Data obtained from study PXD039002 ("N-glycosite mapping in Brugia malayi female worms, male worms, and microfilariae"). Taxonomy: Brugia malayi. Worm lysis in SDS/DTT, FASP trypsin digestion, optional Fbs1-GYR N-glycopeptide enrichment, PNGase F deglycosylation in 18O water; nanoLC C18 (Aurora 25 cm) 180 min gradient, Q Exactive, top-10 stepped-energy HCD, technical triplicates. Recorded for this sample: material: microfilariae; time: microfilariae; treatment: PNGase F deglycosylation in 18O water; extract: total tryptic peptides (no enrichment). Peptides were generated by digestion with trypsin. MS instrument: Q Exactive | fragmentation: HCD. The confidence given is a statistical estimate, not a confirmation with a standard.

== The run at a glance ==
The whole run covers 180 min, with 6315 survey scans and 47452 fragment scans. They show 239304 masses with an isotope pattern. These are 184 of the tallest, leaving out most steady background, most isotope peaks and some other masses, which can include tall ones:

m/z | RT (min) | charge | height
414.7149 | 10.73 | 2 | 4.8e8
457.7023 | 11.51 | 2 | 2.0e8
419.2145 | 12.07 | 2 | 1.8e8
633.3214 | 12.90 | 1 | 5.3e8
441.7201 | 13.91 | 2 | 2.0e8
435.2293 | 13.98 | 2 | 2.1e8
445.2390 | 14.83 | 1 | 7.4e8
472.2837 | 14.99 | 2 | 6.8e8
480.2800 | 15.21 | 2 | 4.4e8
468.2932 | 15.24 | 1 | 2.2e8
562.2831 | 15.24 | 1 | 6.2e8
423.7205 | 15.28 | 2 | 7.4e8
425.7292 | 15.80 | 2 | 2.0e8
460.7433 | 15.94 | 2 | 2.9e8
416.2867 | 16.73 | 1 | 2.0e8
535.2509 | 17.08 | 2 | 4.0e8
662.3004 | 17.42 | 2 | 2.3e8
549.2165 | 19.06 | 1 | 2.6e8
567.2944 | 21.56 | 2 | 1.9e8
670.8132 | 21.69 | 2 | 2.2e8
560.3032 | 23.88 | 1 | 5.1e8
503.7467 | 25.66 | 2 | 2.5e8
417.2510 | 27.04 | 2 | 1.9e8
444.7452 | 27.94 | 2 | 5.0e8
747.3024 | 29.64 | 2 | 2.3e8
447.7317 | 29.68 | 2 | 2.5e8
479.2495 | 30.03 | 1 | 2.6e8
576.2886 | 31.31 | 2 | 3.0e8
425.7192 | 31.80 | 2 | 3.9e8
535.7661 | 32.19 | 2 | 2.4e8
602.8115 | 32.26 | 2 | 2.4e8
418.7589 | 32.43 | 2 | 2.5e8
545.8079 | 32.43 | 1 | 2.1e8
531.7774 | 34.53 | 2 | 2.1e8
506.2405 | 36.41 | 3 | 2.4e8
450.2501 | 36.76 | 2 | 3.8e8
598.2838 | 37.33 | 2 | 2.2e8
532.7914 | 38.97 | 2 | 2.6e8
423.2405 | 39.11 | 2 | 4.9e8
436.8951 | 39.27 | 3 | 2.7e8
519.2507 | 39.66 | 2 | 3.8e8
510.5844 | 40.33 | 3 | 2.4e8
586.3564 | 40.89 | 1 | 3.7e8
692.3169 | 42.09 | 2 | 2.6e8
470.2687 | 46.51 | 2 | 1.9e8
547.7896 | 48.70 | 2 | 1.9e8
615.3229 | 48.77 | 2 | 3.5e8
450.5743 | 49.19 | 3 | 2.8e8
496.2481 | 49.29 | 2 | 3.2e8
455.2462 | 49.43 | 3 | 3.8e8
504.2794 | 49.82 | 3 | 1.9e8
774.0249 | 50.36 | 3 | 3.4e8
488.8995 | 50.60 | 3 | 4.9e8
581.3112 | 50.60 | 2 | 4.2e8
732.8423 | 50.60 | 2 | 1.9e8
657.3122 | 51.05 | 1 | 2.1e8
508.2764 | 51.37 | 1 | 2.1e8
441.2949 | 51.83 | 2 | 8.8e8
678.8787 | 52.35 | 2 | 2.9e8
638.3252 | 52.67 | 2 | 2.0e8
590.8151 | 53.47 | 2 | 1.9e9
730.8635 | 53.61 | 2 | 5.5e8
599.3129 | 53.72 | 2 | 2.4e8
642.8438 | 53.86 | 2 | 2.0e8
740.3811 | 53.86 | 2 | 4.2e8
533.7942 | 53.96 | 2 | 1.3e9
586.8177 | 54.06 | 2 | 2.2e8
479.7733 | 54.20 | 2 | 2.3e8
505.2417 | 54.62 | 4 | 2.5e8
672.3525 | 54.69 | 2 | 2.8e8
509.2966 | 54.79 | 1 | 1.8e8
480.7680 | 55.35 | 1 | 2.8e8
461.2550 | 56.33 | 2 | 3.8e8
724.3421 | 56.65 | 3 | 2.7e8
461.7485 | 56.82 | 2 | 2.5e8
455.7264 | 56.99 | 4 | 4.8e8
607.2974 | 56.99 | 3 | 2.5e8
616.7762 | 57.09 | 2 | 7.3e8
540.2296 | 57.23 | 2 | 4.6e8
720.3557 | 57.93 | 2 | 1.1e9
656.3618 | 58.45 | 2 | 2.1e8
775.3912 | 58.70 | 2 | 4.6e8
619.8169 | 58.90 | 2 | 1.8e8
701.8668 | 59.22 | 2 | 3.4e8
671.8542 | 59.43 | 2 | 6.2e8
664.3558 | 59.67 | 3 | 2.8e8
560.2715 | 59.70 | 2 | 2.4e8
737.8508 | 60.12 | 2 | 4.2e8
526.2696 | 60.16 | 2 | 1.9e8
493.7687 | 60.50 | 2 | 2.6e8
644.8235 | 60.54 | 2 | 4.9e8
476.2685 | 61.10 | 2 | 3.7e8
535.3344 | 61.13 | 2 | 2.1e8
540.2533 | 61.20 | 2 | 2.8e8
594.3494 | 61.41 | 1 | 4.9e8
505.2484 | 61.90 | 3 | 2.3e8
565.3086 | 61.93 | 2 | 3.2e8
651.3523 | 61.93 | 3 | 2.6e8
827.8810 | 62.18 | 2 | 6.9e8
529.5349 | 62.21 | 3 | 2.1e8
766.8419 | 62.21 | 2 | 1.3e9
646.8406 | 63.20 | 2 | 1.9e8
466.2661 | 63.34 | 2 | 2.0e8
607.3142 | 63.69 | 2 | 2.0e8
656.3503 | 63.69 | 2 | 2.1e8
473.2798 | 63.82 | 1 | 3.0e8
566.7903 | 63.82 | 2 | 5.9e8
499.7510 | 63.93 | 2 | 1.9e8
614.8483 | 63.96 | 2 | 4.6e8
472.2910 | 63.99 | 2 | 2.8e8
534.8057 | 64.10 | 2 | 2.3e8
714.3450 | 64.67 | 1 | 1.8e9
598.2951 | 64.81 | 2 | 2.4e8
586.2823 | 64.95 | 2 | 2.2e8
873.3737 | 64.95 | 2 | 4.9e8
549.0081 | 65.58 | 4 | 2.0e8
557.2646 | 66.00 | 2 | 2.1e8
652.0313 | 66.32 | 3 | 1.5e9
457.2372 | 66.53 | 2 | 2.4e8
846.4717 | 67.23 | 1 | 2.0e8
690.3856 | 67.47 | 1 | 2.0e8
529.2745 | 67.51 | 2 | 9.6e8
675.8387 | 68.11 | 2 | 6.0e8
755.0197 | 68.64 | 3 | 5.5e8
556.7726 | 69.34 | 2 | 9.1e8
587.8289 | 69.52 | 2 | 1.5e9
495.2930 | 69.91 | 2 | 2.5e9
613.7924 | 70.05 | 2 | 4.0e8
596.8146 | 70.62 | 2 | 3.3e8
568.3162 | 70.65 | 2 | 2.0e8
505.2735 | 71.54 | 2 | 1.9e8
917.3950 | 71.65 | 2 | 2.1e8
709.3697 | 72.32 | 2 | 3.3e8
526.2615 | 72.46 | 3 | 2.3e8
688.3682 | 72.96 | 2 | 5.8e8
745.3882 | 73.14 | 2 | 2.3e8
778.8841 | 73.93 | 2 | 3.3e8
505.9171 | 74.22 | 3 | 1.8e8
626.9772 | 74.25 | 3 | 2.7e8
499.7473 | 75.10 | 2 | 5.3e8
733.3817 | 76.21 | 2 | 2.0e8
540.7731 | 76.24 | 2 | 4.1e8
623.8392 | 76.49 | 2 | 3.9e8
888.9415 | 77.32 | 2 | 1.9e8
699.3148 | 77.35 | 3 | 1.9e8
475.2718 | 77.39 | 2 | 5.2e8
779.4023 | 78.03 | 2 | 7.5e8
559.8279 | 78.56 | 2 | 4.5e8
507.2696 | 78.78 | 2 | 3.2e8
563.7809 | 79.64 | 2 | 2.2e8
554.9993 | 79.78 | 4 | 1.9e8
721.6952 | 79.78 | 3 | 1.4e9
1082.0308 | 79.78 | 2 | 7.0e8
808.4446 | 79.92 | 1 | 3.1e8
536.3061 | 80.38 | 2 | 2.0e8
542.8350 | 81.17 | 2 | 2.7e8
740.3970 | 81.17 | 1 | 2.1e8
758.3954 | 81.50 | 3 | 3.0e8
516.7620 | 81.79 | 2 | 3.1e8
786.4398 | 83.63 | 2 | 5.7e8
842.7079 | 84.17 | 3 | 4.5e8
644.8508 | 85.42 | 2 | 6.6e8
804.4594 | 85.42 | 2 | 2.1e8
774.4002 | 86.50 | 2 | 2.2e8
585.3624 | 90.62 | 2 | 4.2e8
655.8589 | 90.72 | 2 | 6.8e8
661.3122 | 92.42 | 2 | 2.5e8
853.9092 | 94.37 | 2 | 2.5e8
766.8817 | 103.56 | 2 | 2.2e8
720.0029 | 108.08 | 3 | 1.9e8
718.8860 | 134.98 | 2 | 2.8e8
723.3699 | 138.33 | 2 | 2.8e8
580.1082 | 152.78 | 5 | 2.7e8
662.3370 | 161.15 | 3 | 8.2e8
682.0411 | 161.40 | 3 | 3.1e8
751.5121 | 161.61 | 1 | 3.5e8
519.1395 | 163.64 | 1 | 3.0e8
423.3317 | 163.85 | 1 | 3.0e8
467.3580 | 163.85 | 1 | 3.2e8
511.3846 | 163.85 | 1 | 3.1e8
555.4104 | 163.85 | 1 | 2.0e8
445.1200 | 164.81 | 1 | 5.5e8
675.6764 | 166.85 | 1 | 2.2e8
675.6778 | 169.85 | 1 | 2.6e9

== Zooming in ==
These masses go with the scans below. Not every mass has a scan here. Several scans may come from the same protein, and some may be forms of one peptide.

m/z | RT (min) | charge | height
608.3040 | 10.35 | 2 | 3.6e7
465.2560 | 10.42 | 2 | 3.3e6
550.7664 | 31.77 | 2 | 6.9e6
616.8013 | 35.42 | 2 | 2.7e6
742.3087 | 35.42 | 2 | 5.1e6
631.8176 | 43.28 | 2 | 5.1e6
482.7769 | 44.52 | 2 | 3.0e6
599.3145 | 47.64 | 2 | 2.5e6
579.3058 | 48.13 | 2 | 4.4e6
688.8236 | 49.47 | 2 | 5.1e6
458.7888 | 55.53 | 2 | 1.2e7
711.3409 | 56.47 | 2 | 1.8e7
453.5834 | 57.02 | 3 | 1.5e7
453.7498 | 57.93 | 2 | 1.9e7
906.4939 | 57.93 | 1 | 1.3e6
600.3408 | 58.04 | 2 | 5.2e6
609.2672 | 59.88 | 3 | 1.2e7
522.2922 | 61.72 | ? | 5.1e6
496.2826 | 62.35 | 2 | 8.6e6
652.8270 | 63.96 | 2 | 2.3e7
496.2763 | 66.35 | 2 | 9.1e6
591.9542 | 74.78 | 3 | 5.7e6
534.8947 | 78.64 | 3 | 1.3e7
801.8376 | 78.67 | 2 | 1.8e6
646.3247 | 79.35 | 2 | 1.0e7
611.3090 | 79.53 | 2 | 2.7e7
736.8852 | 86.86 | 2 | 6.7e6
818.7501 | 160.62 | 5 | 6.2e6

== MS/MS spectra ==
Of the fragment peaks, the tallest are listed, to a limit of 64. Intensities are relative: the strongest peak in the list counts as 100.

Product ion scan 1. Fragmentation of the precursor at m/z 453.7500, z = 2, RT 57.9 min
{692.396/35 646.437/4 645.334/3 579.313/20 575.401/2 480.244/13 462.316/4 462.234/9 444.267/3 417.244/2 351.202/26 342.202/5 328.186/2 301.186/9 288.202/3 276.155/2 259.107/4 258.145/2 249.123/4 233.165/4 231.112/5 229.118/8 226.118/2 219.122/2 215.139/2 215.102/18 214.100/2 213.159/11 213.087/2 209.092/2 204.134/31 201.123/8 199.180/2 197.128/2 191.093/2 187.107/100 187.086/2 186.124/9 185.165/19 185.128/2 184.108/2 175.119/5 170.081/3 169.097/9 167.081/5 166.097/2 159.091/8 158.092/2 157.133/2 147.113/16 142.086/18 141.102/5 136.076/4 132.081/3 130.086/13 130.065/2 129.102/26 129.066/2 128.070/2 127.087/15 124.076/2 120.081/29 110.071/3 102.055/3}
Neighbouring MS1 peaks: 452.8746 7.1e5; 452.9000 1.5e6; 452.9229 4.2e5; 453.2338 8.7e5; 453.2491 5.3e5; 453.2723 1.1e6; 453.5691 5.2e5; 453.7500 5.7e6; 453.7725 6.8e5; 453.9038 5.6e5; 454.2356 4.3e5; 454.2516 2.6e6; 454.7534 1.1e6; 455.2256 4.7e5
Peak annotations: y1 +K (147.113) | y2 +G (204.134) | y3 +F (351.202) | y4 +E (480.244) | y5 +V (579.313) | y6 +I (692.396) | b2 +DV (215.102) | b3 +I (328.186) | y1-H2O (129.102) | y1-NH3 (130.086) | y2-H2O (186.124) | y4-H2O (462.234) | a2 (187.107) | internal-VI-CO (185.165) | internal-VE-CO (201.123) | internal-VI (213.159) | internal-VE (229.118) | internal-IVE (342.202) | Imm-E (102.055) | Imm-F (120.081)
Assignment: DVIVEFGK - 99%

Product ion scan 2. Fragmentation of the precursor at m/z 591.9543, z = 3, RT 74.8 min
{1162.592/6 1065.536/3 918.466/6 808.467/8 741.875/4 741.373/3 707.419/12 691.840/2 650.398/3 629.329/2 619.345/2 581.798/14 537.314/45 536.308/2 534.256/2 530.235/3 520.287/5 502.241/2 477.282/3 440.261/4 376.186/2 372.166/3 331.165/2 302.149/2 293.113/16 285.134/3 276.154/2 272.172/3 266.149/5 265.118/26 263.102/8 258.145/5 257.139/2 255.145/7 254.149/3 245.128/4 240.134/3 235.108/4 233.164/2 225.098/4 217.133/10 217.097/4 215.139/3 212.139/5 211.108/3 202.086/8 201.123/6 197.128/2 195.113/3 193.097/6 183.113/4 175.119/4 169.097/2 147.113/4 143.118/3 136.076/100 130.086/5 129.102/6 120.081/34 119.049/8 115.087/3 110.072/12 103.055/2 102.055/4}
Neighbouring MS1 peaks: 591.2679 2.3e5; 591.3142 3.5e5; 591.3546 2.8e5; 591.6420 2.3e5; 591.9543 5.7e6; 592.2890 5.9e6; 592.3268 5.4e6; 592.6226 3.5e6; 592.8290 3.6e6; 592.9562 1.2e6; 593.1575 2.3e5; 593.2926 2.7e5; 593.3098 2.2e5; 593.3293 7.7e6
Peak annotations: y1 +K (147.113) | y2 +E (276.154) | y4 +FI (536.308) | y8 (918.466) | y9 +F (1065.536) | y10 +P (1162.592) | y10²⁺ (581.798) | y12²⁺ +GY (691.840) | y13²⁺ +V (741.373) | b2 +YE (293.113) | y1-H2O (129.102) | y1-NH3 (130.086) | y2-H2O (258.145) | a2 (265.118) | internal-PF-CO (217.133) | internal-SH (225.098) | internal-PF (245.128) | internal-HF-CO (257.139) | internal-HF (285.134) | internal-PFG (302.149) | internal-SHF (372.166) | Imm-E (102.055) | Imm-H (110.072) | Imm-F (120.081) | Imm-Y (136.076) | y13²⁺+i (741.875)
Assignment: YEVGYPFGTSHFIEK - 99%

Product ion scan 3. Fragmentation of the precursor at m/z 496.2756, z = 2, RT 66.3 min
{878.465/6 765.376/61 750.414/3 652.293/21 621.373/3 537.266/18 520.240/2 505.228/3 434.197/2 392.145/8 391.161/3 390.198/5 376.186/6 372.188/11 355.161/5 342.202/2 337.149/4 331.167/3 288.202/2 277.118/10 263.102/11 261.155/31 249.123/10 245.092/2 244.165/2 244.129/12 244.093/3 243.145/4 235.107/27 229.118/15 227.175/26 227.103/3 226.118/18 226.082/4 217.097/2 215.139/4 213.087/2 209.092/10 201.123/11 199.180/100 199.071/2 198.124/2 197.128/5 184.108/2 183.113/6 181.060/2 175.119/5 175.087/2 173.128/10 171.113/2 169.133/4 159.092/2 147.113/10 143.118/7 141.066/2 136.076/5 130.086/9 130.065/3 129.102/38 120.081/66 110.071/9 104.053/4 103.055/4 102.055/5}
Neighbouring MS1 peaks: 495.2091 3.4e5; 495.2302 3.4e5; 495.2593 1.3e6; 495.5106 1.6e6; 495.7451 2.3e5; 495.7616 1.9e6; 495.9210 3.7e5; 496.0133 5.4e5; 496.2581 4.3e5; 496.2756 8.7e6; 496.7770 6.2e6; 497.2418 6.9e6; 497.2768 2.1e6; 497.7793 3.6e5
Peak annotations: y1 +K (147.113) | y2 +N (261.155) | y3 +E (390.198) | y4 +F (537.266) | y5 +D (652.293) | y6 +I (765.376) | y7 +I (878.465) | b2 +LI (227.175) | y1-H2O (129.102) | y1-NH3 (130.086) | y2-H2O (243.145) | y2-NH3 (244.129) | y3-H2O (372.188) | y4-NH3 (520.240) | a2 (199.180) | internal-ID-CO (201.123) | internal-EN-H2O (226.082) | internal-ID (229.118) | internal-DF-CO (235.107) | internal-EN (244.093) | internal-FE-CO (249.123) | internal-DF (263.102) | internal-FE (277.118) | internal-IID (342.202) | internal-IDF (376.186) | internal-FEN (391.161) | internal-DFE (392.145) | internal-IDFE (505.228) | Imm-E (102.055) | Imm-F (120.081)
Assignment: LIIDFENK - 99%

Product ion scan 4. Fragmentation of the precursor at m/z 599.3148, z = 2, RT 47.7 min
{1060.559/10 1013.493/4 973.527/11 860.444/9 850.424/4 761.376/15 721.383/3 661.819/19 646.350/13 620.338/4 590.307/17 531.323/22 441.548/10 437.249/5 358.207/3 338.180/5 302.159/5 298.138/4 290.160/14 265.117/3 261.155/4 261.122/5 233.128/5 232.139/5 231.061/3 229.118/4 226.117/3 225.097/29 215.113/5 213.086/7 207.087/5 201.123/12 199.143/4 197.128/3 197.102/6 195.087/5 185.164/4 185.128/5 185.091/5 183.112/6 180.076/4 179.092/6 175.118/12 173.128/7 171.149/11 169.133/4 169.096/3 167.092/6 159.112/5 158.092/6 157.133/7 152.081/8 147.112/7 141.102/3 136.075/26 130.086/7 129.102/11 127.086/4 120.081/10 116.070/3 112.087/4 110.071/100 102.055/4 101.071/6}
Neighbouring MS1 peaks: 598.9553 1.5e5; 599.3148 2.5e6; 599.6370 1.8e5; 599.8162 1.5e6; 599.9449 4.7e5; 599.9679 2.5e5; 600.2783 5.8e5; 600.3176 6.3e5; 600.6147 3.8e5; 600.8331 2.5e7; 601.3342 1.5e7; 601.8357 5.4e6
Peak annotations: y1 +K (147.112) | y2 +N (261.155) | y5 +PYV (620.338) | y6 +T (721.383) | y7 +E (850.424) | y8 +Y (1013.493) | b2 +LA (185.128) | y1-H2O (129.102) | y1-NH3 (130.086) | y5-NH3²⁺ (302.159) | a2 (157.133) | parent-H2O²⁺ (590.307) | Imm-E (102.055) | Imm-Y (136.075)
Assignment: LAYETPYVNK - 85% or none of these - 15%

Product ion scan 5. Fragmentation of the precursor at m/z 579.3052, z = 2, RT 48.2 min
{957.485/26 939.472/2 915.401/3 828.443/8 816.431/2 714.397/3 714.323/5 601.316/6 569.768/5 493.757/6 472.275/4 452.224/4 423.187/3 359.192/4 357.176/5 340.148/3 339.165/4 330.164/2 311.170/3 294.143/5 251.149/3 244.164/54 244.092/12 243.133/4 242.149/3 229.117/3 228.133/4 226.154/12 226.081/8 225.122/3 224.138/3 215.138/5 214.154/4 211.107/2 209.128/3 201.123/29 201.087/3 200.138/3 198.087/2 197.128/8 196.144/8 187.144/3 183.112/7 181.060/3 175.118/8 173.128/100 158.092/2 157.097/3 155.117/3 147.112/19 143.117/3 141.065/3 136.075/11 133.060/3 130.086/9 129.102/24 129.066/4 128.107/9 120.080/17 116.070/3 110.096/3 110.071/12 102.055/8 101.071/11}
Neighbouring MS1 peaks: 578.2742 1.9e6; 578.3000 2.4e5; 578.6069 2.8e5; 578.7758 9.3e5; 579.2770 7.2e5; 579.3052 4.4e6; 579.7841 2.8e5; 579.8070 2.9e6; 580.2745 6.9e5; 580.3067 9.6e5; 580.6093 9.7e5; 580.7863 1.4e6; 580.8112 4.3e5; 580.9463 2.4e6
Peak annotations: y1 +K (147.112) | y2 +P (244.164) | y3 +D (359.192) | y4 +L (472.275) | y5 +E (601.316) | y6 +L (714.397) | y7 +N (828.443) | y8 +E (957.485) | b2 +TV (201.123) | b3 +E (330.164) | y1-H2O (129.102) | y1-NH3 (130.086) | y2-H2O (226.154) | y8-H2O (939.472) | b2-H2O (183.112) | a2 (173.128) | internal-NL-CO (200.138) | internal-VE-H2O (211.107) | internal-LE-CO (215.138) | internal-LE-H2O (225.122) | internal-EN-H2O (226.081) | internal-NL (228.133) | internal-VE (229.117) | internal-LE (243.133) | internal-EN (244.092) | internal-ENL-H2O (339.165) | internal-ENL (357.176) | Imm-E (102.055)
Assignment: TVENLELDPK - 99%

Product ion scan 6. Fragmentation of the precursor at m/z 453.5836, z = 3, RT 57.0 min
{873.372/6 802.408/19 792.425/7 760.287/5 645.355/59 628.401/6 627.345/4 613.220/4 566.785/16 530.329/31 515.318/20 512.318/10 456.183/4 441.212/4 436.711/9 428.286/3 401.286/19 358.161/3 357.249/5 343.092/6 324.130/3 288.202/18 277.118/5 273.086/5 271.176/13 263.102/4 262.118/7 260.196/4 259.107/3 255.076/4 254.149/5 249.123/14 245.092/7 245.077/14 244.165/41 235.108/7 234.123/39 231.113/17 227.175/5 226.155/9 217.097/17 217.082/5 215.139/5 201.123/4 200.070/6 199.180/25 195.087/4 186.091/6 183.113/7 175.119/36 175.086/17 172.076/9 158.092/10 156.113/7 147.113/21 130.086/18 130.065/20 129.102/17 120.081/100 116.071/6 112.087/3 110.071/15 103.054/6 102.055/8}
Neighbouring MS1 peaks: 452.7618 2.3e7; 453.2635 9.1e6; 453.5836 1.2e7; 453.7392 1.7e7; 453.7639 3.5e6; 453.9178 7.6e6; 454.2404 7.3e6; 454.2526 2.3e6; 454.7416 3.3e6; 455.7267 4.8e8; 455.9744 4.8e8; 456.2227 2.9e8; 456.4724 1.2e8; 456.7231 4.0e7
Peak annotations: y1 +K (147.113) | y2 +I (260.196) | y10²⁺ (566.785) | b2 +LI (227.175) | y1-H2O (129.102) | y1-NH3 (130.086) | a2 (199.180) | internal-GHE (324.130) | Imm-E (102.055) | Imm-H (110.071) | Imm-F (120.081)
Assignment: LISSDGHEFIIK - 90%
Apparently also in the isolation window: NFDEILR/2 at m/z 453.74, with y1 (175.119) | b2 (262.118) | y2 (288.202) | y3 (401.286) | y4 (530.329) | y5 (645.355) | y6 (792.425)

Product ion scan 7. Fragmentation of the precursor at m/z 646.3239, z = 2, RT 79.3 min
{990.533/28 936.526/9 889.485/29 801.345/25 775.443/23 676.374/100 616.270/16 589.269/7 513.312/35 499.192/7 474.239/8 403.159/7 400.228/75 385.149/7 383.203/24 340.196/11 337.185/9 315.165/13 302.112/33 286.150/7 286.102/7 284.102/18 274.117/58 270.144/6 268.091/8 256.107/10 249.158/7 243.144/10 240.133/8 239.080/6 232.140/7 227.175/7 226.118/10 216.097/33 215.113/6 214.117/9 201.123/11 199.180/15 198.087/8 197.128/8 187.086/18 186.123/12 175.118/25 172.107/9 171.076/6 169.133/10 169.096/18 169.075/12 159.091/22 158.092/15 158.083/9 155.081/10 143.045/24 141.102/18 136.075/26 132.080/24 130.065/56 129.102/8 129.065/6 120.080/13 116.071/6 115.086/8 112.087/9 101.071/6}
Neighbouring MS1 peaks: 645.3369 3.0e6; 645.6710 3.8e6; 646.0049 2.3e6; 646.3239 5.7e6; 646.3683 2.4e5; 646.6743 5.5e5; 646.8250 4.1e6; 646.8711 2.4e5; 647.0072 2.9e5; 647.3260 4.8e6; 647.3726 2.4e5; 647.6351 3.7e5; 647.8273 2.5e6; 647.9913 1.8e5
Peak annotations: y1 +R (175.118) | y2 +G (232.140) | y4 +PA (400.228) | y5 +L (513.312) | y6 +Y (676.374) | y7 +V (775.443) | y8 +N (889.485) | y9 +T (990.533) | b2 +DW (302.112) | b3 +T (403.159) | b5 +NV (616.270) | y1-NH3 (158.092) | y2-NH3 (215.113) | y3-NH3 (286.150) | y4-NH3 (383.203) | b2-H2O (284.102) | b3-H2O (385.149) | b4-H2O (499.192) | a2 (274.117) | internal-AG-CO (101.071) | internal-AG (129.065) | internal-PA-CO (141.102) | internal-PA (169.096) | internal-NV-CO (186.123) | internal-TN-H2O (198.087) | internal-NV (214.117) | internal-TN (216.097) | internal-PAG (226.118) | internal-TNV (315.165) | Imm-R-NH3 (112.087) | Imm-Y (136.075) | Imm-W (159.091)
Assignment: DWTNVYLPAGR - 99%

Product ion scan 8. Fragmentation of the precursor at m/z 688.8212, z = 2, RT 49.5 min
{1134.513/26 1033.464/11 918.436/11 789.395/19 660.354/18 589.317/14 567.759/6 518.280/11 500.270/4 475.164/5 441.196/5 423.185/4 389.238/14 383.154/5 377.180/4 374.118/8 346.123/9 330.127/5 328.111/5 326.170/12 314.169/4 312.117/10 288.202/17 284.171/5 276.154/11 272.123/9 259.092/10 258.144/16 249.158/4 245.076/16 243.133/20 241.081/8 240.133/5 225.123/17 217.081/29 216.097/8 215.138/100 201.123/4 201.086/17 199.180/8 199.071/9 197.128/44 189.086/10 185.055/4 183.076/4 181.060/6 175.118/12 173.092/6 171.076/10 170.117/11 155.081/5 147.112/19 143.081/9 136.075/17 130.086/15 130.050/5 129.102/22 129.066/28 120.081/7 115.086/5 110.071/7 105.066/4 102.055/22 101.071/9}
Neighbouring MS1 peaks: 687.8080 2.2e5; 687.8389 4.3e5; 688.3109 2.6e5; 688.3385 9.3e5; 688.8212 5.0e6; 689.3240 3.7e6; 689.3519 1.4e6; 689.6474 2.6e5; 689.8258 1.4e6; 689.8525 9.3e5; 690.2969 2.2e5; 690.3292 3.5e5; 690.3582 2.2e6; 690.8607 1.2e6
Peak annotations: y1 +K (147.112) | y2 +E (276.154) | y3 +L (389.238) | y4 +E (518.280) | y5 +A (589.317) | y6 +A (660.354) | y7 +E (789.395) | y8 +E (918.436) | y9 +D (1033.464) | y10 +T (1134.513) | y10²⁺ (567.759) | b2 +EI (243.133) | y1-H2O (129.102) | y1-NH3 (130.086) | y2-H2O (258.144) | y4-H2O (500.270) | b2-H2O (225.123) | b3-H2O (326.170) | b4-H2O (441.196) | a1 (102.055) | a2 (215.138) | internal-AA-CO (115.086) | internal-AA (143.081) | internal-EA-CO (173.092) | internal-EA-H2O (183.076) | internal-TD-CO (189.086) | internal-TD-H2O (199.071) | internal-EA (201.086) | internal-TD (217.081) | internal-EE-H2O (241.081) | internal-DE (245.076) | internal-EE (259.092) | internal-EAA (272.123) | internal-EEA-H2O (312.117) | internal-AEL (314.169) | internal-TDE-H2O (328.111) | internal-EEA (330.127) | internal-TDE (346.123) | internal-DEE (374.118) | internal-TDEE (475.164)
Assignment: EITDEEAAELEK - 90%

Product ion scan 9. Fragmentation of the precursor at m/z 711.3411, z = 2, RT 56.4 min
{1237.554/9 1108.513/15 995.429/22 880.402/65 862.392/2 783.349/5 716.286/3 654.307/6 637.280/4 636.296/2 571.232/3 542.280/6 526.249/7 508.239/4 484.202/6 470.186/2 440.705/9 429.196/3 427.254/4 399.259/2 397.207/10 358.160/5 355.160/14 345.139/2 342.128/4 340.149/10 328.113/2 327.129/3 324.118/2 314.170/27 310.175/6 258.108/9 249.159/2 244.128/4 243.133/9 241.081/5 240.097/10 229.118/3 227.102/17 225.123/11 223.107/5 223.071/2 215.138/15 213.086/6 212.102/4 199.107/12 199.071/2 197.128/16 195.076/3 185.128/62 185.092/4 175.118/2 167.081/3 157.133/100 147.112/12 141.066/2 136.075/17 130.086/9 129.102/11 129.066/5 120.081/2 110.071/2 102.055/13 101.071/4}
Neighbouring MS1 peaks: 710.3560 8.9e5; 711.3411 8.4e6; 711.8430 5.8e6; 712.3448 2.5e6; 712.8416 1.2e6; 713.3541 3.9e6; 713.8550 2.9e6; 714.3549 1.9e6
Peak annotations: y1 +K (147.112) | y2 +Y (310.175) | y3 +S (397.207) | y4 +E (526.249) | y5 +Q (654.307) | y6 +E (783.349) | y7 +P (880.402) | y7²⁺ (440.705) | y8 +D (995.429) | y9 +L (1108.513) | y10 +E (1237.554) | b2 +AL (185.128) | b3 +E (314.170) | b4 +L (427.254) | b5 +D (542.280) | y1-H2O (129.102) | y1-NH3 (130.086) | y4-H2O (508.239) | y5-H2O (636.296) | y5-NH3 (637.280) | y7-H2O (862.392) | a2 (157.133) | a4 (399.259) | internal-DP-CO (185.092) | internal-PE-CO (199.107) | internal-DP (213.086) | internal-LE-CO (215.138) | internal-LE-H2O (225.123) | internal-PE (227.102) | internal-LD (229.118) | internal-EQ-H2O (240.097) | internal-LE (243.133) | internal-EQ (258.108) | internal-DPE-H2O (324.118) | internal-QES-H2O (327.129) | internal-ELD-H2O (340.149) | internal-DPE (342.128) | internal-QES (345.139) | internal-PEQ (355.160) | internal-ELD (358.160) | internal-DPEQ (470.186) | internal-PEQE (484.202) | internal-PEQES (571.232) | Imm-Q (101.071) | Imm-E (102.055) | Imm-Y (136.075)
Assignment: ALELDPEQESYK - 99%

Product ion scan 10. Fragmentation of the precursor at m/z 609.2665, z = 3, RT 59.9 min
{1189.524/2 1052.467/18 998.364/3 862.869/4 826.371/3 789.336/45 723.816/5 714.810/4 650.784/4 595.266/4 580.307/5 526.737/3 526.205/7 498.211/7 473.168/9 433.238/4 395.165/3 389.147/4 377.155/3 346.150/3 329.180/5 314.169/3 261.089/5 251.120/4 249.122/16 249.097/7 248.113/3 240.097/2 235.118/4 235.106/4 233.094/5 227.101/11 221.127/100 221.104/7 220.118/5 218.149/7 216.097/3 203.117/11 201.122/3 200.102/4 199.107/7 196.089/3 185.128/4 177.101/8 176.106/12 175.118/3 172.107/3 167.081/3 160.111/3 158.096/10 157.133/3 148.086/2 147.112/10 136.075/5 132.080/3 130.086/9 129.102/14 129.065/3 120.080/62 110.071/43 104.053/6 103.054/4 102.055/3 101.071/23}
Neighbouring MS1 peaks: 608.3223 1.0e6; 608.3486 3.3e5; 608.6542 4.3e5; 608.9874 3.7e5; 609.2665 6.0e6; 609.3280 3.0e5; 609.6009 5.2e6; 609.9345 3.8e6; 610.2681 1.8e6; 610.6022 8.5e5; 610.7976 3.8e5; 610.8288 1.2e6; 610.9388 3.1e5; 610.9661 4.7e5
Peak annotations: y1 +K (147.112) | y2 +A (218.149) | y4 +SQ (433.238) | y5 +F (580.307) | y7 +MD (826.371) | y9 +PE (1052.467) | y9²⁺ (526.737) | y10 +H (1189.524) | y10²⁺ (595.266) | y12²⁺ +EQ (723.816) | y13²⁺ +M (789.336) | y14²⁺ +F (862.869) | b2 +TF (249.122) | y1-H2O (129.102) | y1-NH3 (130.086) | y2-NH3 (201.122) | y3-NH3 (329.180) | y11-NH3²⁺ (650.784) | y12-H2O²⁺ (714.810) | a2 (221.127) | internal-QA-CO (172.107) | internal-PE-CO (199.107) | internal-QA (200.102) | internal-SQ (216.097) | internal-PE (227.101) | internal-ME-CO (233.094) | internal-FS (235.106) | internal-HP (235.118) | internal-ME (261.089) | internal-EQH-H2O (377.155) | internal-MEQ (389.147) | internal-EQH (395.165) | internal-PEMD (473.168) | internal-MEQH (526.205) | Imm-Q (101.071) | Imm-E (102.055) | Imm-M (104.053) | Imm-H (110.071) | Imm-F (120.080)
Assignment: TFMEQHPEMDFSQAK - 99%

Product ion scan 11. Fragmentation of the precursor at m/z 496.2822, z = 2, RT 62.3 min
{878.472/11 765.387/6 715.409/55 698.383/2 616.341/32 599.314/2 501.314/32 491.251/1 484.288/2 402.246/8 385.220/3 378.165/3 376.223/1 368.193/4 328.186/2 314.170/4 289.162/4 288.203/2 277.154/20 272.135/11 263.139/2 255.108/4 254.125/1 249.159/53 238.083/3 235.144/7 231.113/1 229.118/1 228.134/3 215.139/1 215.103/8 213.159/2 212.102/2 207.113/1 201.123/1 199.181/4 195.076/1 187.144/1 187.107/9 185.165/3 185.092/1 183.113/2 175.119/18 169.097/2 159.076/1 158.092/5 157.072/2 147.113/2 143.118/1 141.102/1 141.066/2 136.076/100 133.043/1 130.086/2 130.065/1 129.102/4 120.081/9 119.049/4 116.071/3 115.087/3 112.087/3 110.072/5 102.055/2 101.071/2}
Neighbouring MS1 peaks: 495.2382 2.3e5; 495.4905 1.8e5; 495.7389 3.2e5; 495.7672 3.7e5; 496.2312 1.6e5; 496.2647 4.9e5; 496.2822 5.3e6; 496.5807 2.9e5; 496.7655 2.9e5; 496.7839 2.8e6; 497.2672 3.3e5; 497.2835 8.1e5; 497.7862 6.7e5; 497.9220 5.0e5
Peak annotations: y1 +R (175.119) | y2 +N (289.162) | y3 +L (402.246) | y4 +V (501.314) | y5 +D (616.341) | y6 +V (715.409) | y7 +Y (878.472) | b2 +LY (277.154) | b3 +V (376.223) | b4 +D (491.251) | y1-NH3 (158.092) | y2-NH3 (272.135) | y3-NH3 (385.220) | y4-NH3 (484.288) | y5-NH3 (599.314) | y6-NH3 (698.383) | a2 (249.159) | internal-VL-CO (185.165) | internal-VD-CO (187.107) | internal-VL (213.159) | internal-VD (215.103) | internal-LN (228.134) | internal-YV-CO (235.144) | internal-YV (263.139) | internal-VDV (314.170) | internal-DVL (328.186) | internal-YVD (378.165) | Imm-R-NH3 (112.087) | Imm-Y (136.076)
Assignment: LYVDVLNR - 99%

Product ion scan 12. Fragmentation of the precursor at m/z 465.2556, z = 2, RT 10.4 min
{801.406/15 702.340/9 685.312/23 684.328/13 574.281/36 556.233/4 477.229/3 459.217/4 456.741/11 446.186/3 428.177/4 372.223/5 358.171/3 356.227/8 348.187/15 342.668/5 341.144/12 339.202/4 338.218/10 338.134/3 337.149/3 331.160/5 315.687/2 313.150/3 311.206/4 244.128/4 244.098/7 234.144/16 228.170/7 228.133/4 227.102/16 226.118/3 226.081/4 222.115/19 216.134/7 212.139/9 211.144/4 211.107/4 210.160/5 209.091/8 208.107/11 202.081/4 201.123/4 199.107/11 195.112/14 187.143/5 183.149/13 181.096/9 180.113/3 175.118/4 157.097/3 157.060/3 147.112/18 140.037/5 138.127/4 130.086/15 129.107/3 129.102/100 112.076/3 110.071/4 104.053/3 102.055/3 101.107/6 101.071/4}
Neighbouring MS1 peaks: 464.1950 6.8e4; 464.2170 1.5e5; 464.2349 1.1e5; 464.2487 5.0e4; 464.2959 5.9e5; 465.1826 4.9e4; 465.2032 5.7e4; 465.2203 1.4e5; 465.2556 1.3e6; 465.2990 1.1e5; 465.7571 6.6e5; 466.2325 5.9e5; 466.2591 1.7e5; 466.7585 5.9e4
Peak annotations: y1 +K (147.112) | y2 +S (234.144) | y3 +N (348.187) | y4 +E (477.229) | y5 +P (574.281) | y6 +Q (702.340) | y7 +V (801.406) | b2 +KV (228.170) | b3 +Q (356.227) | y1-H2O (129.102) | y1-NH3 (130.086) | y2-H2O (216.134) | y3-NH3 (331.160) | y4-H2O (459.217) | y6-H2O (684.328) | y6-NH3 (685.312) | y6-H2O²⁺ (342.668) | b2-H2O (210.160) | b2-NH3 (211.144) | b3-H2O (338.218) | b3-NH3 (339.202) | a1 (101.107) | parent-NH3²⁺ (456.741) | internal-PE-CO (199.107) | internal-NS (202.081) | internal-PE-H2O (209.091) | internal-QP (226.118) | internal-PE (227.102) | internal-VQ (228.133) | internal-PEN (341.144) | internal-PENS (428.177) | Imm-Q (101.071) | Imm-E (102.055)
Assignment: KVQPENSK - 99%

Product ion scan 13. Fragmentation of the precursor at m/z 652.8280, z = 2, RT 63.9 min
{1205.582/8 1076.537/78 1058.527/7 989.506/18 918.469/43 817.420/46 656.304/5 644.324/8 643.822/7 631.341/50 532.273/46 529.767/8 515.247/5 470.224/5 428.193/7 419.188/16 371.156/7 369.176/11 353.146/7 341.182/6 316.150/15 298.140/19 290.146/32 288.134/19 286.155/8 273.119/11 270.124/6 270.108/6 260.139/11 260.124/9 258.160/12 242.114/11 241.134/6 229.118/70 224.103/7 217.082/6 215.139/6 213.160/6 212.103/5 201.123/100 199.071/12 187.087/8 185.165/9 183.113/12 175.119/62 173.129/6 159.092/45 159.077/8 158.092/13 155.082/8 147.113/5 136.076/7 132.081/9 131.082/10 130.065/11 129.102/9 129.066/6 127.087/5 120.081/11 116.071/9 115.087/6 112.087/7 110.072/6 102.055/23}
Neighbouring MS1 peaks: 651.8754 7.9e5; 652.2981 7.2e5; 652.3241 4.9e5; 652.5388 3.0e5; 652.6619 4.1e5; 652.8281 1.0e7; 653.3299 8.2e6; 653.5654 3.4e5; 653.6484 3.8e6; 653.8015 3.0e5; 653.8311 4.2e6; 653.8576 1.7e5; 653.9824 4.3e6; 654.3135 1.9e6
Peak annotations: y1 +R (175.119) | y2 +D (290.146) | y3 +E (419.188) | y4 +L (532.273) | y5 +V (631.341) | y6 +W (817.420) | y7 +T (918.469) | y8 +A (989.506) | y9 +S (1076.537) | y10 +E (1205.582) | b2 +VE (229.118) | b3 +S (316.150) | y1-NH3 (158.092) | y2-NH3 (273.119) | y4-NH3 (515.247) | y9-H2O (1058.527) | y9-H2O²⁺ (529.767) | b3-H2O (298.140) | b4-H2O (369.176) | b5-H2O (470.224) | b6-H2O (656.304) | a2 (201.123) | parent-H2O²⁺ (643.822) | internal-SA-CO (131.082) | internal-SA (159.077) | internal-VL-CO (185.165) | internal-ES-H2O (199.071) | internal-VL (213.160) | internal-ES (217.082) | internal-SAT-H2O (242.114) | internal-WV-CO (258.160) | internal-SAT (260.124) | internal-TW-CO (260.139) | internal-TW-H2O (270.124) | internal-WV (286.155) | internal-TW (288.134) | Imm-E (102.055) | Imm-R-NH3 (112.087) | Imm-W (159.092) | parent-H2O²⁺+i (644.324)
Assignment: VESATWVLEDR - 99%

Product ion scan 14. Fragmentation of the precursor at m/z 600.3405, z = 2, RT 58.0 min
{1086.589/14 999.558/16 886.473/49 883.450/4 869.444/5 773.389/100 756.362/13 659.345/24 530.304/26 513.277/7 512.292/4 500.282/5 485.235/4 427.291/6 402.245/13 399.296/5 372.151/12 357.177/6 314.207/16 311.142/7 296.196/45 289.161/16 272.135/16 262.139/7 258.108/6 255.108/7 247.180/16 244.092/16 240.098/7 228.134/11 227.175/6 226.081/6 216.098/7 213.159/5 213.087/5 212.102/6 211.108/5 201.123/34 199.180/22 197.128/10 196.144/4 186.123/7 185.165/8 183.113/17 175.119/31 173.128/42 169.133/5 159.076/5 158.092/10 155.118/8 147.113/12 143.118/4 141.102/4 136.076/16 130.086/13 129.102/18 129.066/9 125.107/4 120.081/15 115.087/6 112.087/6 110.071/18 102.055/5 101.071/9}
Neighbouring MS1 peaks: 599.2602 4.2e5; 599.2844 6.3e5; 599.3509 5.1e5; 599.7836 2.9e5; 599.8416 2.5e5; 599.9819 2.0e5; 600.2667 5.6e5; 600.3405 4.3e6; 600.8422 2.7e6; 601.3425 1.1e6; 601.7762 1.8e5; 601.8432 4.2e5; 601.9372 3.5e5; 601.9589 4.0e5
Peak annotations: y1 +R (175.119) | y2 +N (289.161) | y3 +I (402.245) | y4 +Q (530.304) | y5 +E (659.345) | y6 +N (773.389) | y7 +I (886.473) | y8 +L (999.558) | y8²⁺ (500.282) | y9 +S (1086.589) | b2 +LS (201.123) | b3 +L (314.207) | b4 +I (427.291) | y1-NH3 (158.092) | y2-NH3 (272.135) | y4-H2O (512.292) | y4-NH3 (513.277) | y6-NH3 (756.362) | y7-NH3 (869.444) | b2-H2O (183.113) | b3-H2O (296.196) | a2 (173.128) | a4 (399.296) | internal-LI-CO (199.180) | internal-NE-CO (216.098) | internal-NE-H2O (226.081) | internal-LI (227.175) | internal-IN (228.134) | internal-EQ-H2O (240.098) | internal-NE (244.092) | internal-EQ (258.108) | internal-INE (357.177) | internal-NEQ (372.151) | internal-INEQ (485.235) | Imm-Q (101.071) | Imm-E (102.055) | Imm-R-NH3 (112.087)
Assignment: LSLINEQINR - 99%

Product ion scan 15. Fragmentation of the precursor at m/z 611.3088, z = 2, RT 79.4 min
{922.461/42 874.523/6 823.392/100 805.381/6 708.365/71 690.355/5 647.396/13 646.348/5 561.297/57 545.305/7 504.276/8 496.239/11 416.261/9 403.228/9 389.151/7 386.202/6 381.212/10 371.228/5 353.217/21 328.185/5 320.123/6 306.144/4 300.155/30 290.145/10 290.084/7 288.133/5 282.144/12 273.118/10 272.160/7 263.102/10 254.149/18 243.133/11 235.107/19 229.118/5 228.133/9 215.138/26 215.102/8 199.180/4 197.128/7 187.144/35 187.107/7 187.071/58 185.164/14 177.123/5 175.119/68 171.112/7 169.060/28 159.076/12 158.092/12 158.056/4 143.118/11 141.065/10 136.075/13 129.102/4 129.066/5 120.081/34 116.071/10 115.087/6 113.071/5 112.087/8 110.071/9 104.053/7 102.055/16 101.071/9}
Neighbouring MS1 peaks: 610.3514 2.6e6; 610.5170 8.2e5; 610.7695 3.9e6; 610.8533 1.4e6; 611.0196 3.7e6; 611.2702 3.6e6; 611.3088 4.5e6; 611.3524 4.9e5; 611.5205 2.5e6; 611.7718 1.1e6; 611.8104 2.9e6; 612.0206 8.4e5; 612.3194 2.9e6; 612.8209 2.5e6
Peak annotations: y1 +R (175.119) | y2 +D (290.145) | y3 +L (403.228) | y4 +T (504.276) | y5 +G (561.297) | y6 +F (708.365) | y7 +D (823.392) | y8 +V (922.461) | b2 +EG (187.071) | b3 +L (300.155) | y1-NH3 (158.092) | y2-NH3 (273.118) | y3-NH3 (386.202) | y6-H2O (690.355) | y7-H2O (805.381) | b2-H2O (169.060) | b3-H2O (282.144) | b4-H2O (381.212) | b5-H2O (496.239) | a1 (102.055) | a2 (159.076) | a3 (272.160) | internal-GL-CO (143.118) | internal-GL (171.112) | internal-VD-CO (187.107) | internal-TL-CO (187.144) | internal-TL-H2O (197.128) | internal-VD (215.102) | internal-TL (215.138) | internal-LD (229.118) | internal-DF-CO (235.107) | internal-DF (263.102) | internal-FGT-H2O (288.133) | internal-FGT (306.144) | internal-DFG (320.123) | internal-LVD (328.185) | Imm-R-NH3 (112.087) | Imm-F (120.081)
Assignment: EGLVDFGTLDR - 99%

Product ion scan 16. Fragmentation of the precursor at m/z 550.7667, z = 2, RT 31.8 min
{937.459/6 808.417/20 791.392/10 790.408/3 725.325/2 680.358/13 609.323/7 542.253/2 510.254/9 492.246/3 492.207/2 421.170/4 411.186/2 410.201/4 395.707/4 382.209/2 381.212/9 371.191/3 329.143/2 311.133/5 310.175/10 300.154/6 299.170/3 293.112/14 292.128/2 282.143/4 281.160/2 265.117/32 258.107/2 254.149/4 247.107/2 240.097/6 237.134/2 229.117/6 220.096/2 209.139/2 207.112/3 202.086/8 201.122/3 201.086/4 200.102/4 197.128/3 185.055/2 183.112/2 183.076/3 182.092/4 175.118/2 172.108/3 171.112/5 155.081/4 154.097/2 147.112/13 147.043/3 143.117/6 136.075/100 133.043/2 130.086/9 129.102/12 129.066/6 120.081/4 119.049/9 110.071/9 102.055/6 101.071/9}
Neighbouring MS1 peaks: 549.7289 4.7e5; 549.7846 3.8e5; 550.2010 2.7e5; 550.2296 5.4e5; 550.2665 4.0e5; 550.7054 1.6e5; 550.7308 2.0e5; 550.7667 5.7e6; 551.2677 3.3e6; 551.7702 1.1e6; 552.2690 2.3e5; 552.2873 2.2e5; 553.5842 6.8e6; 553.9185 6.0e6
Peak annotations: y1 +K (147.112) | y2 +Y (310.175) | y3 +A (381.212) | y4 +E (510.254) | y5 +V (609.323) | y6 +A (680.358) | y7 +Q (808.417) | y8 +E (937.459) | b2 +YE (293.112) | b3 +Q (421.170) | b4 +A (492.207) | y1-H2O (129.102) | y1-NH3 (130.086) | y4-H2O (492.246) | y7-H2O (790.408) | y7-NH3 (791.392) | y7-H2O²⁺ (395.707) | a2 (265.117) | parent-NH3²⁺ (542.253) | internal-AV-CO (143.117) | internal-AV (171.112) | internal-QA-CO (172.108) | internal-EA-H2O (183.076) | internal-QA (200.102) | internal-EA (201.086) | internal-VE-CO (201.122) | internal-VE (229.117) | internal-EQ-H2O (240.097) | internal-EQ (258.107) | internal-AVE-H2O (282.143) | internal-QAV (299.170) | internal-AVE (300.154) | internal-EQA-H2O (311.133) | internal-EQA (329.143) | internal-AVEA (371.191) | Imm-Q (101.071) | Imm-E (102.055) | Imm-Y (136.075)
Assignment: YEQAVEAYK - 99%

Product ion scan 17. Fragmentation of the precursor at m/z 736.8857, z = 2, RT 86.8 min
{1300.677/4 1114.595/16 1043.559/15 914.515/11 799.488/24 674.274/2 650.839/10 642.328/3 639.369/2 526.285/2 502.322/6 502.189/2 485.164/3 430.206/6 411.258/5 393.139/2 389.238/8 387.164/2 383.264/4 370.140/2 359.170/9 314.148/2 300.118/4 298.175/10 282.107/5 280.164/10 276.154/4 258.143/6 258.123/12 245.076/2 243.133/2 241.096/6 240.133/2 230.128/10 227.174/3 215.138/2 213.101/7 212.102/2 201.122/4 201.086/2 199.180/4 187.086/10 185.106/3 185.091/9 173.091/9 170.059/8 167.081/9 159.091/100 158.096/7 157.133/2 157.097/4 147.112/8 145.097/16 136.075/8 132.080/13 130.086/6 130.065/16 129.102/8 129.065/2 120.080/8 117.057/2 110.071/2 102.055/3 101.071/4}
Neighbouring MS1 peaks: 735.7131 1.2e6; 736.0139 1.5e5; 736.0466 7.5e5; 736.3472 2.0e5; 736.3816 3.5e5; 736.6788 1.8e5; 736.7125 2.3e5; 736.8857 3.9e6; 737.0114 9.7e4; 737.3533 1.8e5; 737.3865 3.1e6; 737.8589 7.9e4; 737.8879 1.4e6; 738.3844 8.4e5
Peak annotations: y1 +K (147.112) | y2 +E (276.154) | y3 +L (389.238) | y4 +L (502.322) | y7 +PSL (799.488) | y8 +D (914.515) | y9 +E (1043.559) | y10 +A (1114.595) | y11 +W (1300.677) | y11²⁺ (650.839) | b2 +TA (173.091) | b3 +W (359.170) | b4 +A (430.206) | b6 +ED (674.274) | y1-H2O (129.102) | y1-NH3 (130.086) | y2-H2O (258.143) | y11-NH3²⁺ (642.328) | a2 (145.097) | internal-PS-CO (157.097) | internal-PS-H2O (167.081) | internal-PS (185.091) | internal-LL-CO (199.180) | internal-AE (201.086) | internal-SL (201.122) | internal-LE-CO (215.138) | internal-LL (227.174) | internal-AW-CO (230.128) | internal-LE (243.133) | internal-ED (245.076) | internal-AW (258.123) | internal-PSL-H2O (280.164) | internal-DPS-H2O (282.107) | internal-PSL (298.175) | internal-DPS (300.118) | internal-WAE (387.164) | internal-PSLL (411.258) | internal-WAED (502.189) | Imm-E (102.055) | Imm-W (159.091)
Assignment: TAWAEDPSLLLEK - 99%

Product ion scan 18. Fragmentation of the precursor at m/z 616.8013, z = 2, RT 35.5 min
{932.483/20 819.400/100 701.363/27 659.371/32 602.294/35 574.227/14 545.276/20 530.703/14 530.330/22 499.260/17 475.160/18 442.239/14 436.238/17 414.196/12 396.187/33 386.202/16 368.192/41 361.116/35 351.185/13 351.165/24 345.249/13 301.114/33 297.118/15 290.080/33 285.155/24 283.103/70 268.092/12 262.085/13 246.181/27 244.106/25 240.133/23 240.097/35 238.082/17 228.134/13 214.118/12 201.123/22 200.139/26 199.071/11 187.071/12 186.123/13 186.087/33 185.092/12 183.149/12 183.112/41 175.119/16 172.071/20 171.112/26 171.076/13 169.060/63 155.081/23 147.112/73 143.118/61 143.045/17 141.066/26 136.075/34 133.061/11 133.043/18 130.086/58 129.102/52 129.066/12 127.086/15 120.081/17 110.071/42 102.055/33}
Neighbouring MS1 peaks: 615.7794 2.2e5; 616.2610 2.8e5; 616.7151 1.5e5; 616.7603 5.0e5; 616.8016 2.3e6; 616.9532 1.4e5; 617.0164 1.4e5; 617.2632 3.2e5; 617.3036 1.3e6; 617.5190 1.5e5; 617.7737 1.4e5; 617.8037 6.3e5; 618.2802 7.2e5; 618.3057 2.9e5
Peak annotations: y1 +K (147.112) | y2 +V (246.181) | y3 +V (345.249) | y5 +AN (530.330) | y6 +E (659.371) | y7 +C[Carbamidomethyl] (819.400) | y8 +I (932.483) | b2 +EG (187.071) | b3 +N (301.114) | b4 +I (414.196) | b5 +C[Carbamidomethyl] (574.227) | y1-H2O (129.102) | y1-NH3 (130.086) | b2-H2O (169.060) | b3-H2O (283.103) | b4-H2O (396.187) | a1 (102.055) | a4 (386.202) | internal-GNI (285.155) | internal-C[Carbamidomethyl]EA (361.116) | internal-C[Carbamidomethyl]EAN (475.160) | Imm-C(cam) (133.043)
Assignment: EGNIC[Carbamidomethyl]EANVVK - 99%

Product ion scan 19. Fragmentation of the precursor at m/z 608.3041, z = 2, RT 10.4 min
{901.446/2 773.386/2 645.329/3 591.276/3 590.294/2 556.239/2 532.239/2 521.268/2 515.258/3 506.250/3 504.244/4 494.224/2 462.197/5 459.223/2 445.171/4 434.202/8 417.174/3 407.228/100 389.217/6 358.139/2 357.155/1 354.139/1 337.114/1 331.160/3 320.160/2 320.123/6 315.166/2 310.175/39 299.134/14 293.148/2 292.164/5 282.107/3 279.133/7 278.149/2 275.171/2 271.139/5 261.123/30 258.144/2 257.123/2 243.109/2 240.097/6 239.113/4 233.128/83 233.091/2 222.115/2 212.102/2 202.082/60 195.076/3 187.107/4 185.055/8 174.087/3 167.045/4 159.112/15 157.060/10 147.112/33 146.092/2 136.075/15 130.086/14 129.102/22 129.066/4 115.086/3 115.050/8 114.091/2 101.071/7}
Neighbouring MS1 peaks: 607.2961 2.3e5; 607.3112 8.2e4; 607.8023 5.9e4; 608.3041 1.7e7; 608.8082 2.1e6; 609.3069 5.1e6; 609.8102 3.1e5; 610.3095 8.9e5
Peak annotations: y1 +K (147.112) | y2 +Q (275.171) | y5 +NQQ (645.329) | y6 +Q (773.386) | y7 +Q (901.446) | y8²⁺ +Q (515.258) | b2 +SV (187.107) | b3 +Q (315.166) | y1-H2O (129.102) | y1-NH3 (130.086) | y2-NH3 (258.144) | a2 (159.112) | Imm-Q (101.071)
Assignment: SVQQQNQQQK - 90%

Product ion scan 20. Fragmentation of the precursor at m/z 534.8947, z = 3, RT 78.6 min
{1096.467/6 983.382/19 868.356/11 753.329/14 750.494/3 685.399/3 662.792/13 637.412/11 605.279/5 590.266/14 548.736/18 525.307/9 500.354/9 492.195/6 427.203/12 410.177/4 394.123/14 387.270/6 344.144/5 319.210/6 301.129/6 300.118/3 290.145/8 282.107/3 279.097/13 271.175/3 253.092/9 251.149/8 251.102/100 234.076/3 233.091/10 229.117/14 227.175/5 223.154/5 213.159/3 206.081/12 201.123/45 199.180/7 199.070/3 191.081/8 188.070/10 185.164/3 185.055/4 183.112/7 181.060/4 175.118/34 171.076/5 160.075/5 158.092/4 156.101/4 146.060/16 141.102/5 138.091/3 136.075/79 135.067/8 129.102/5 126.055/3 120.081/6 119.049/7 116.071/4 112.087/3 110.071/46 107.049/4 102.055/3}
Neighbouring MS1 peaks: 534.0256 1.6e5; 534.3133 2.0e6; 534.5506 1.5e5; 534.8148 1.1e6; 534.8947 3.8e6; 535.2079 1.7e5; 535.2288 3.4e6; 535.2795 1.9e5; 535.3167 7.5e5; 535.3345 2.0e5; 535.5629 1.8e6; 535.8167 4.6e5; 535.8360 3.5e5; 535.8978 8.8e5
Peak annotations: y1 +R (175.118) | y2 +D (290.145) | y3 +H (427.203) | y4 +Y (590.266) | y5 +Y (753.329) | y6 +D (868.356) | y7 +D (983.382) | y7²⁺ (492.195) | y8 +L (1096.467) | y8²⁺ (548.736) | y9²⁺ +L (605.279) | y10²⁺ +D (662.792) | b2 +DY (279.097) | b3 +D (394.123) | y1-NH3 (158.092) | y3-NH3 (410.177) | a2 (251.102) | internal-LL-CO (199.180) | internal-DL-CO (201.123) | internal-LL (227.175) | internal-DL (229.117) | internal-HD (253.092) | internal-YH (301.129) | internal-LDD (344.144) | Imm-H (110.071) | Imm-R-NH3 (112.087) | Imm-Y (136.075)
Assignment: DYDLLDDYYHDR - 99%

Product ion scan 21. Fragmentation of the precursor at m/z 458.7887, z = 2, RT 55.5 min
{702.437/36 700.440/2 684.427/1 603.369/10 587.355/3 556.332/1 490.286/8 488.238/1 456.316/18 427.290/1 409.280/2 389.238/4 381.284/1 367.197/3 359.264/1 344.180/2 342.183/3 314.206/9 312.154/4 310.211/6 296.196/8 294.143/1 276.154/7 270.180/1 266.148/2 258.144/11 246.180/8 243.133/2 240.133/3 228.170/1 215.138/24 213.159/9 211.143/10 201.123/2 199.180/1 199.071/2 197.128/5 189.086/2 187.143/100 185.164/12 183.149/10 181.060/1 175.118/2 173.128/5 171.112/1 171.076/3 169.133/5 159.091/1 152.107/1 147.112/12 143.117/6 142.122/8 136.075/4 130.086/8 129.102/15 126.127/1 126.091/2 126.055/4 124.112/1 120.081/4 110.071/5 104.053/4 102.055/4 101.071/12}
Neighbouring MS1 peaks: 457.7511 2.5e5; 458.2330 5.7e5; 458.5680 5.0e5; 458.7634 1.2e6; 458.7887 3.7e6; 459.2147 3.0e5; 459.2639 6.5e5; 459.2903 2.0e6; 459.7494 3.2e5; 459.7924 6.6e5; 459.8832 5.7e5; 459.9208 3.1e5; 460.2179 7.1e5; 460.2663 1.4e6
Peak annotations: y1 +K (147.112) | y2 +E (276.154) | y3 +L (389.238) | y4 +T (490.286) | y5 +L (603.369) | y6 +V (702.437) | b2 +TI (215.138) | b3 +V (314.206) | b4 +L (427.290) | y1-H2O (129.102) | y1-NH3 (130.086) | y2-H2O (258.144) | y6-H2O (684.427) | b2-H2O (197.128) | b3-H2O (296.196) | b4-H2O (409.280) | a2 (187.143) | internal-IV-CO (185.164) | internal-IV (213.159) | internal-LE (243.133) | internal-TLE (344.180) | Imm-E (102.055)
Assignment: TIVLTLEK - 99%

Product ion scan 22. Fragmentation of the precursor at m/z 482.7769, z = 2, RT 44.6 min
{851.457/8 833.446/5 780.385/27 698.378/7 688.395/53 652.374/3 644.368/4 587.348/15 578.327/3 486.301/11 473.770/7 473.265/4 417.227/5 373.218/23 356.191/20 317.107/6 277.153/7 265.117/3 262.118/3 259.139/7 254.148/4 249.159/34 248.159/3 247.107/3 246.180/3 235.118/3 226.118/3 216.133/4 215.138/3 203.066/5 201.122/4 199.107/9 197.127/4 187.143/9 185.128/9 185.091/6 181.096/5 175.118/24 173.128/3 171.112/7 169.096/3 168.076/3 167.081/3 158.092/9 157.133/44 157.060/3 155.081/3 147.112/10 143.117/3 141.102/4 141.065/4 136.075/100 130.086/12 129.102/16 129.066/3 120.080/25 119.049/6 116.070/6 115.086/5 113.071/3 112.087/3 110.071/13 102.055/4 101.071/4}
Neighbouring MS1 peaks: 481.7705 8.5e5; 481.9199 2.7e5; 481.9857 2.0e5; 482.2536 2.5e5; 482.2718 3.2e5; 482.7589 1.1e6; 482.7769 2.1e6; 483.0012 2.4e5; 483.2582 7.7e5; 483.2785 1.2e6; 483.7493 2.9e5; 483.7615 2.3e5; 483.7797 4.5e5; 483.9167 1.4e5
Peak annotations: y1 +R (175.118) | y3 +PT (373.218) | y4 +L (486.301) | y5 +T (587.348) | y6 +T (688.395) | y7 +Y (851.457) | b2 +LY (277.153) | y1-NH3 (158.092) | y2-NH3 (259.139) | y3-NH3 (356.191) | y7-H2O (833.446) | y7-H2O²⁺ (417.227) | a2 (249.159) | parent-H2O²⁺ (473.770) | internal-PT-CO (171.112) | internal-PT-H2O (181.096) | internal-TL-CO (187.143) | internal-TL-H2O (197.127) | internal-PT (199.107) | internal-TL (215.138) | internal-YT-H2O (247.107) | internal-YT (265.117) | Imm-R-NH3 (112.087) | Imm-Y (136.075)
Assignment: LYTTLPTR - 99%

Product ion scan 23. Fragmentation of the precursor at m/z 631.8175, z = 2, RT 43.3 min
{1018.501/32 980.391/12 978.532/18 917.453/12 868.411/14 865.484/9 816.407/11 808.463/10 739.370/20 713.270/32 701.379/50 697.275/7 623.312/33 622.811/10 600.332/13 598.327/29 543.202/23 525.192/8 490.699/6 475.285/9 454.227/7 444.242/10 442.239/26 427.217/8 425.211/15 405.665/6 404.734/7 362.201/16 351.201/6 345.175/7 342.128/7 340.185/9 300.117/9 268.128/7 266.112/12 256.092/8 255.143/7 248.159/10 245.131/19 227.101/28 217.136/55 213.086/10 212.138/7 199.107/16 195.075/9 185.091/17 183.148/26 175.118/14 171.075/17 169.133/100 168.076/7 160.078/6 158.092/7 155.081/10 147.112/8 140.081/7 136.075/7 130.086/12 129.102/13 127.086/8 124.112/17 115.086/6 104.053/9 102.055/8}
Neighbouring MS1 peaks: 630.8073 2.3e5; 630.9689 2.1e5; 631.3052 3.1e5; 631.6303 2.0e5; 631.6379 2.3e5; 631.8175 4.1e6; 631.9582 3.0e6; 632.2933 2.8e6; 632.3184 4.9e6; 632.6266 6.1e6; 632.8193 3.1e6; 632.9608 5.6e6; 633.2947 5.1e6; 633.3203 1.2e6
Peak annotations: y1 +K (147.112) | y2 +T (248.159) | y3 +N (362.201) | y4 +I (475.285) | y6 +PE (701.379) | y7 +D (816.407) | y8 +T (917.453) | y9 +T (1018.501) | b2 +LM (245.131) | y1-H2O (129.102) | y1-NH3 (130.086) | y3-NH3 (345.175) | a2 (217.136) | parent-H2O²⁺ (622.811) | internal-PEI (340.185) | internal-DPE (342.128) | internal-PEIN (454.227) | Imm-E (102.055) | Imm-M (104.053)
Assignment: LMTTDPEINTK - 99%

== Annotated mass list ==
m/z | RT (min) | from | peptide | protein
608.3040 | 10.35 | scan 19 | SVQQQNQQQK | Bm2278
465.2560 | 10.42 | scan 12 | KVQPENSK | Nuclear migration protein nudC (A0A1I9G7M2)
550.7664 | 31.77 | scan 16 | YEQAVEAYK | bma-sgt-1
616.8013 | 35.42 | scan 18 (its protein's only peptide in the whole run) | EGNIC[Carbamidomethyl]EANVVK | bma-dbt-1 (rests on one peptide)
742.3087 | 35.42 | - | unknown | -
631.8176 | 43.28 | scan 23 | LMTTDPEINTK | Nuclear migration protein nudC (A0A1I9G7M2)
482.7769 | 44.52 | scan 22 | LYTTLPTR | Bm2278
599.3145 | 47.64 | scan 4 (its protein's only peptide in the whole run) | LAYETPYVNK | bma-vrk-1 (rests on one peptide)
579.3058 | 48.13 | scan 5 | TVENLELDPK | Bm2278
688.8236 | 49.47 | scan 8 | EITDEEAAELEK | Nuclear migration protein nudC (A0A1I9G7M2)
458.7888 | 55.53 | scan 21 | TIVLTLEK | Nuclear migration protein nudC (A0A1I9G7M2)
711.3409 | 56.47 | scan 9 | ALELDPEQESYK | bma-sgt-1
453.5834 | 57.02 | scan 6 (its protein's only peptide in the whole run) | LISSDGHEFIIK | Bma-elc-1 (rests on one peptide)
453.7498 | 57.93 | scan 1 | DVIVEFGK | Nuclear migration protein nudC (A0A1I9G7M2)
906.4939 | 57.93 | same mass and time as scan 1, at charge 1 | DVIVEFGK | Nuclear migration protein nudC (A0A1I9G7M2)
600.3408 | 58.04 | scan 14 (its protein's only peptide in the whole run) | LSLINEQINR | Bm5703, isoform a (A0A0J9XWQ2) (rests on one peptide)
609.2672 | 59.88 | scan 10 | TFMEQHPEMDFSQAK | Nuclear migration protein nudC (A0A1I9G7M2)
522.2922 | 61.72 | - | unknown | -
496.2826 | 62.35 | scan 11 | LYVDVLNR | bma-mppa-1
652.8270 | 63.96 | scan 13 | VESATWVLEDR | Nuclear migration protein nudC (A0A1I9G7M2)
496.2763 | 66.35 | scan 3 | LIIDFENK | bma-mppa-1
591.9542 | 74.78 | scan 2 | YEVGYPFGTSHFIEK | bma-mppa-1
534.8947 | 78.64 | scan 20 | DYDLLDDYYHDR | Bma-tag-18
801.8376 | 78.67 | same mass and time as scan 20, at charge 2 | DYDLLDDYYHDR | Bma-tag-18
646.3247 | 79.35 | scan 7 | DWTNVYLPAGR | Bma-tag-18
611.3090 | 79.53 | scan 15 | EGLVDFGTLDR | Bma-tag-18
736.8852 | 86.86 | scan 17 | TAWAEDPSLLLEK | bma-mppa-1
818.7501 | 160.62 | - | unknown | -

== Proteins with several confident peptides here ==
- Scans 1, 8, 10, 12, 13, 21 and 23: 7 peptides of Nuclear migration protein nudC (Bm4279, A0A1I9G7M2). These scans cover residues 128-139, 214-221, 245-255, 257-264, 274-292 and 332-346 of its 348 residues.
- Scans 2, 3, 11 and 17: 4 peptides of Alpha-MPP (bma-mppa-1, A0A0K0IZK6). These scans cover residues 113-127, 199-206, 289-301 and 382-389 of its 545 residues.
- Scans 5, 19 and 22: 3 peptides of Eukaryotic translation initiation factor 3 subunit L (Bm2278, A8PHP4). These scans cover residues 271-280, 326-335 and 447-454 of its 550 residues.
- Scans 7, 15 and 20: 3 peptides of BMA-TAG-18 (Bma-tag-18, A0A0J9XTB8). These scans cover residues 58-69, 156-166 and 180-190 of its 201 residues.
- Scans 9 and 16: 2 peptides of BMA-SGT-1 (bma-sgt-1, A0A0H5S8D1). These scans cover residues 189-197 and 199-210 of its 338 residues.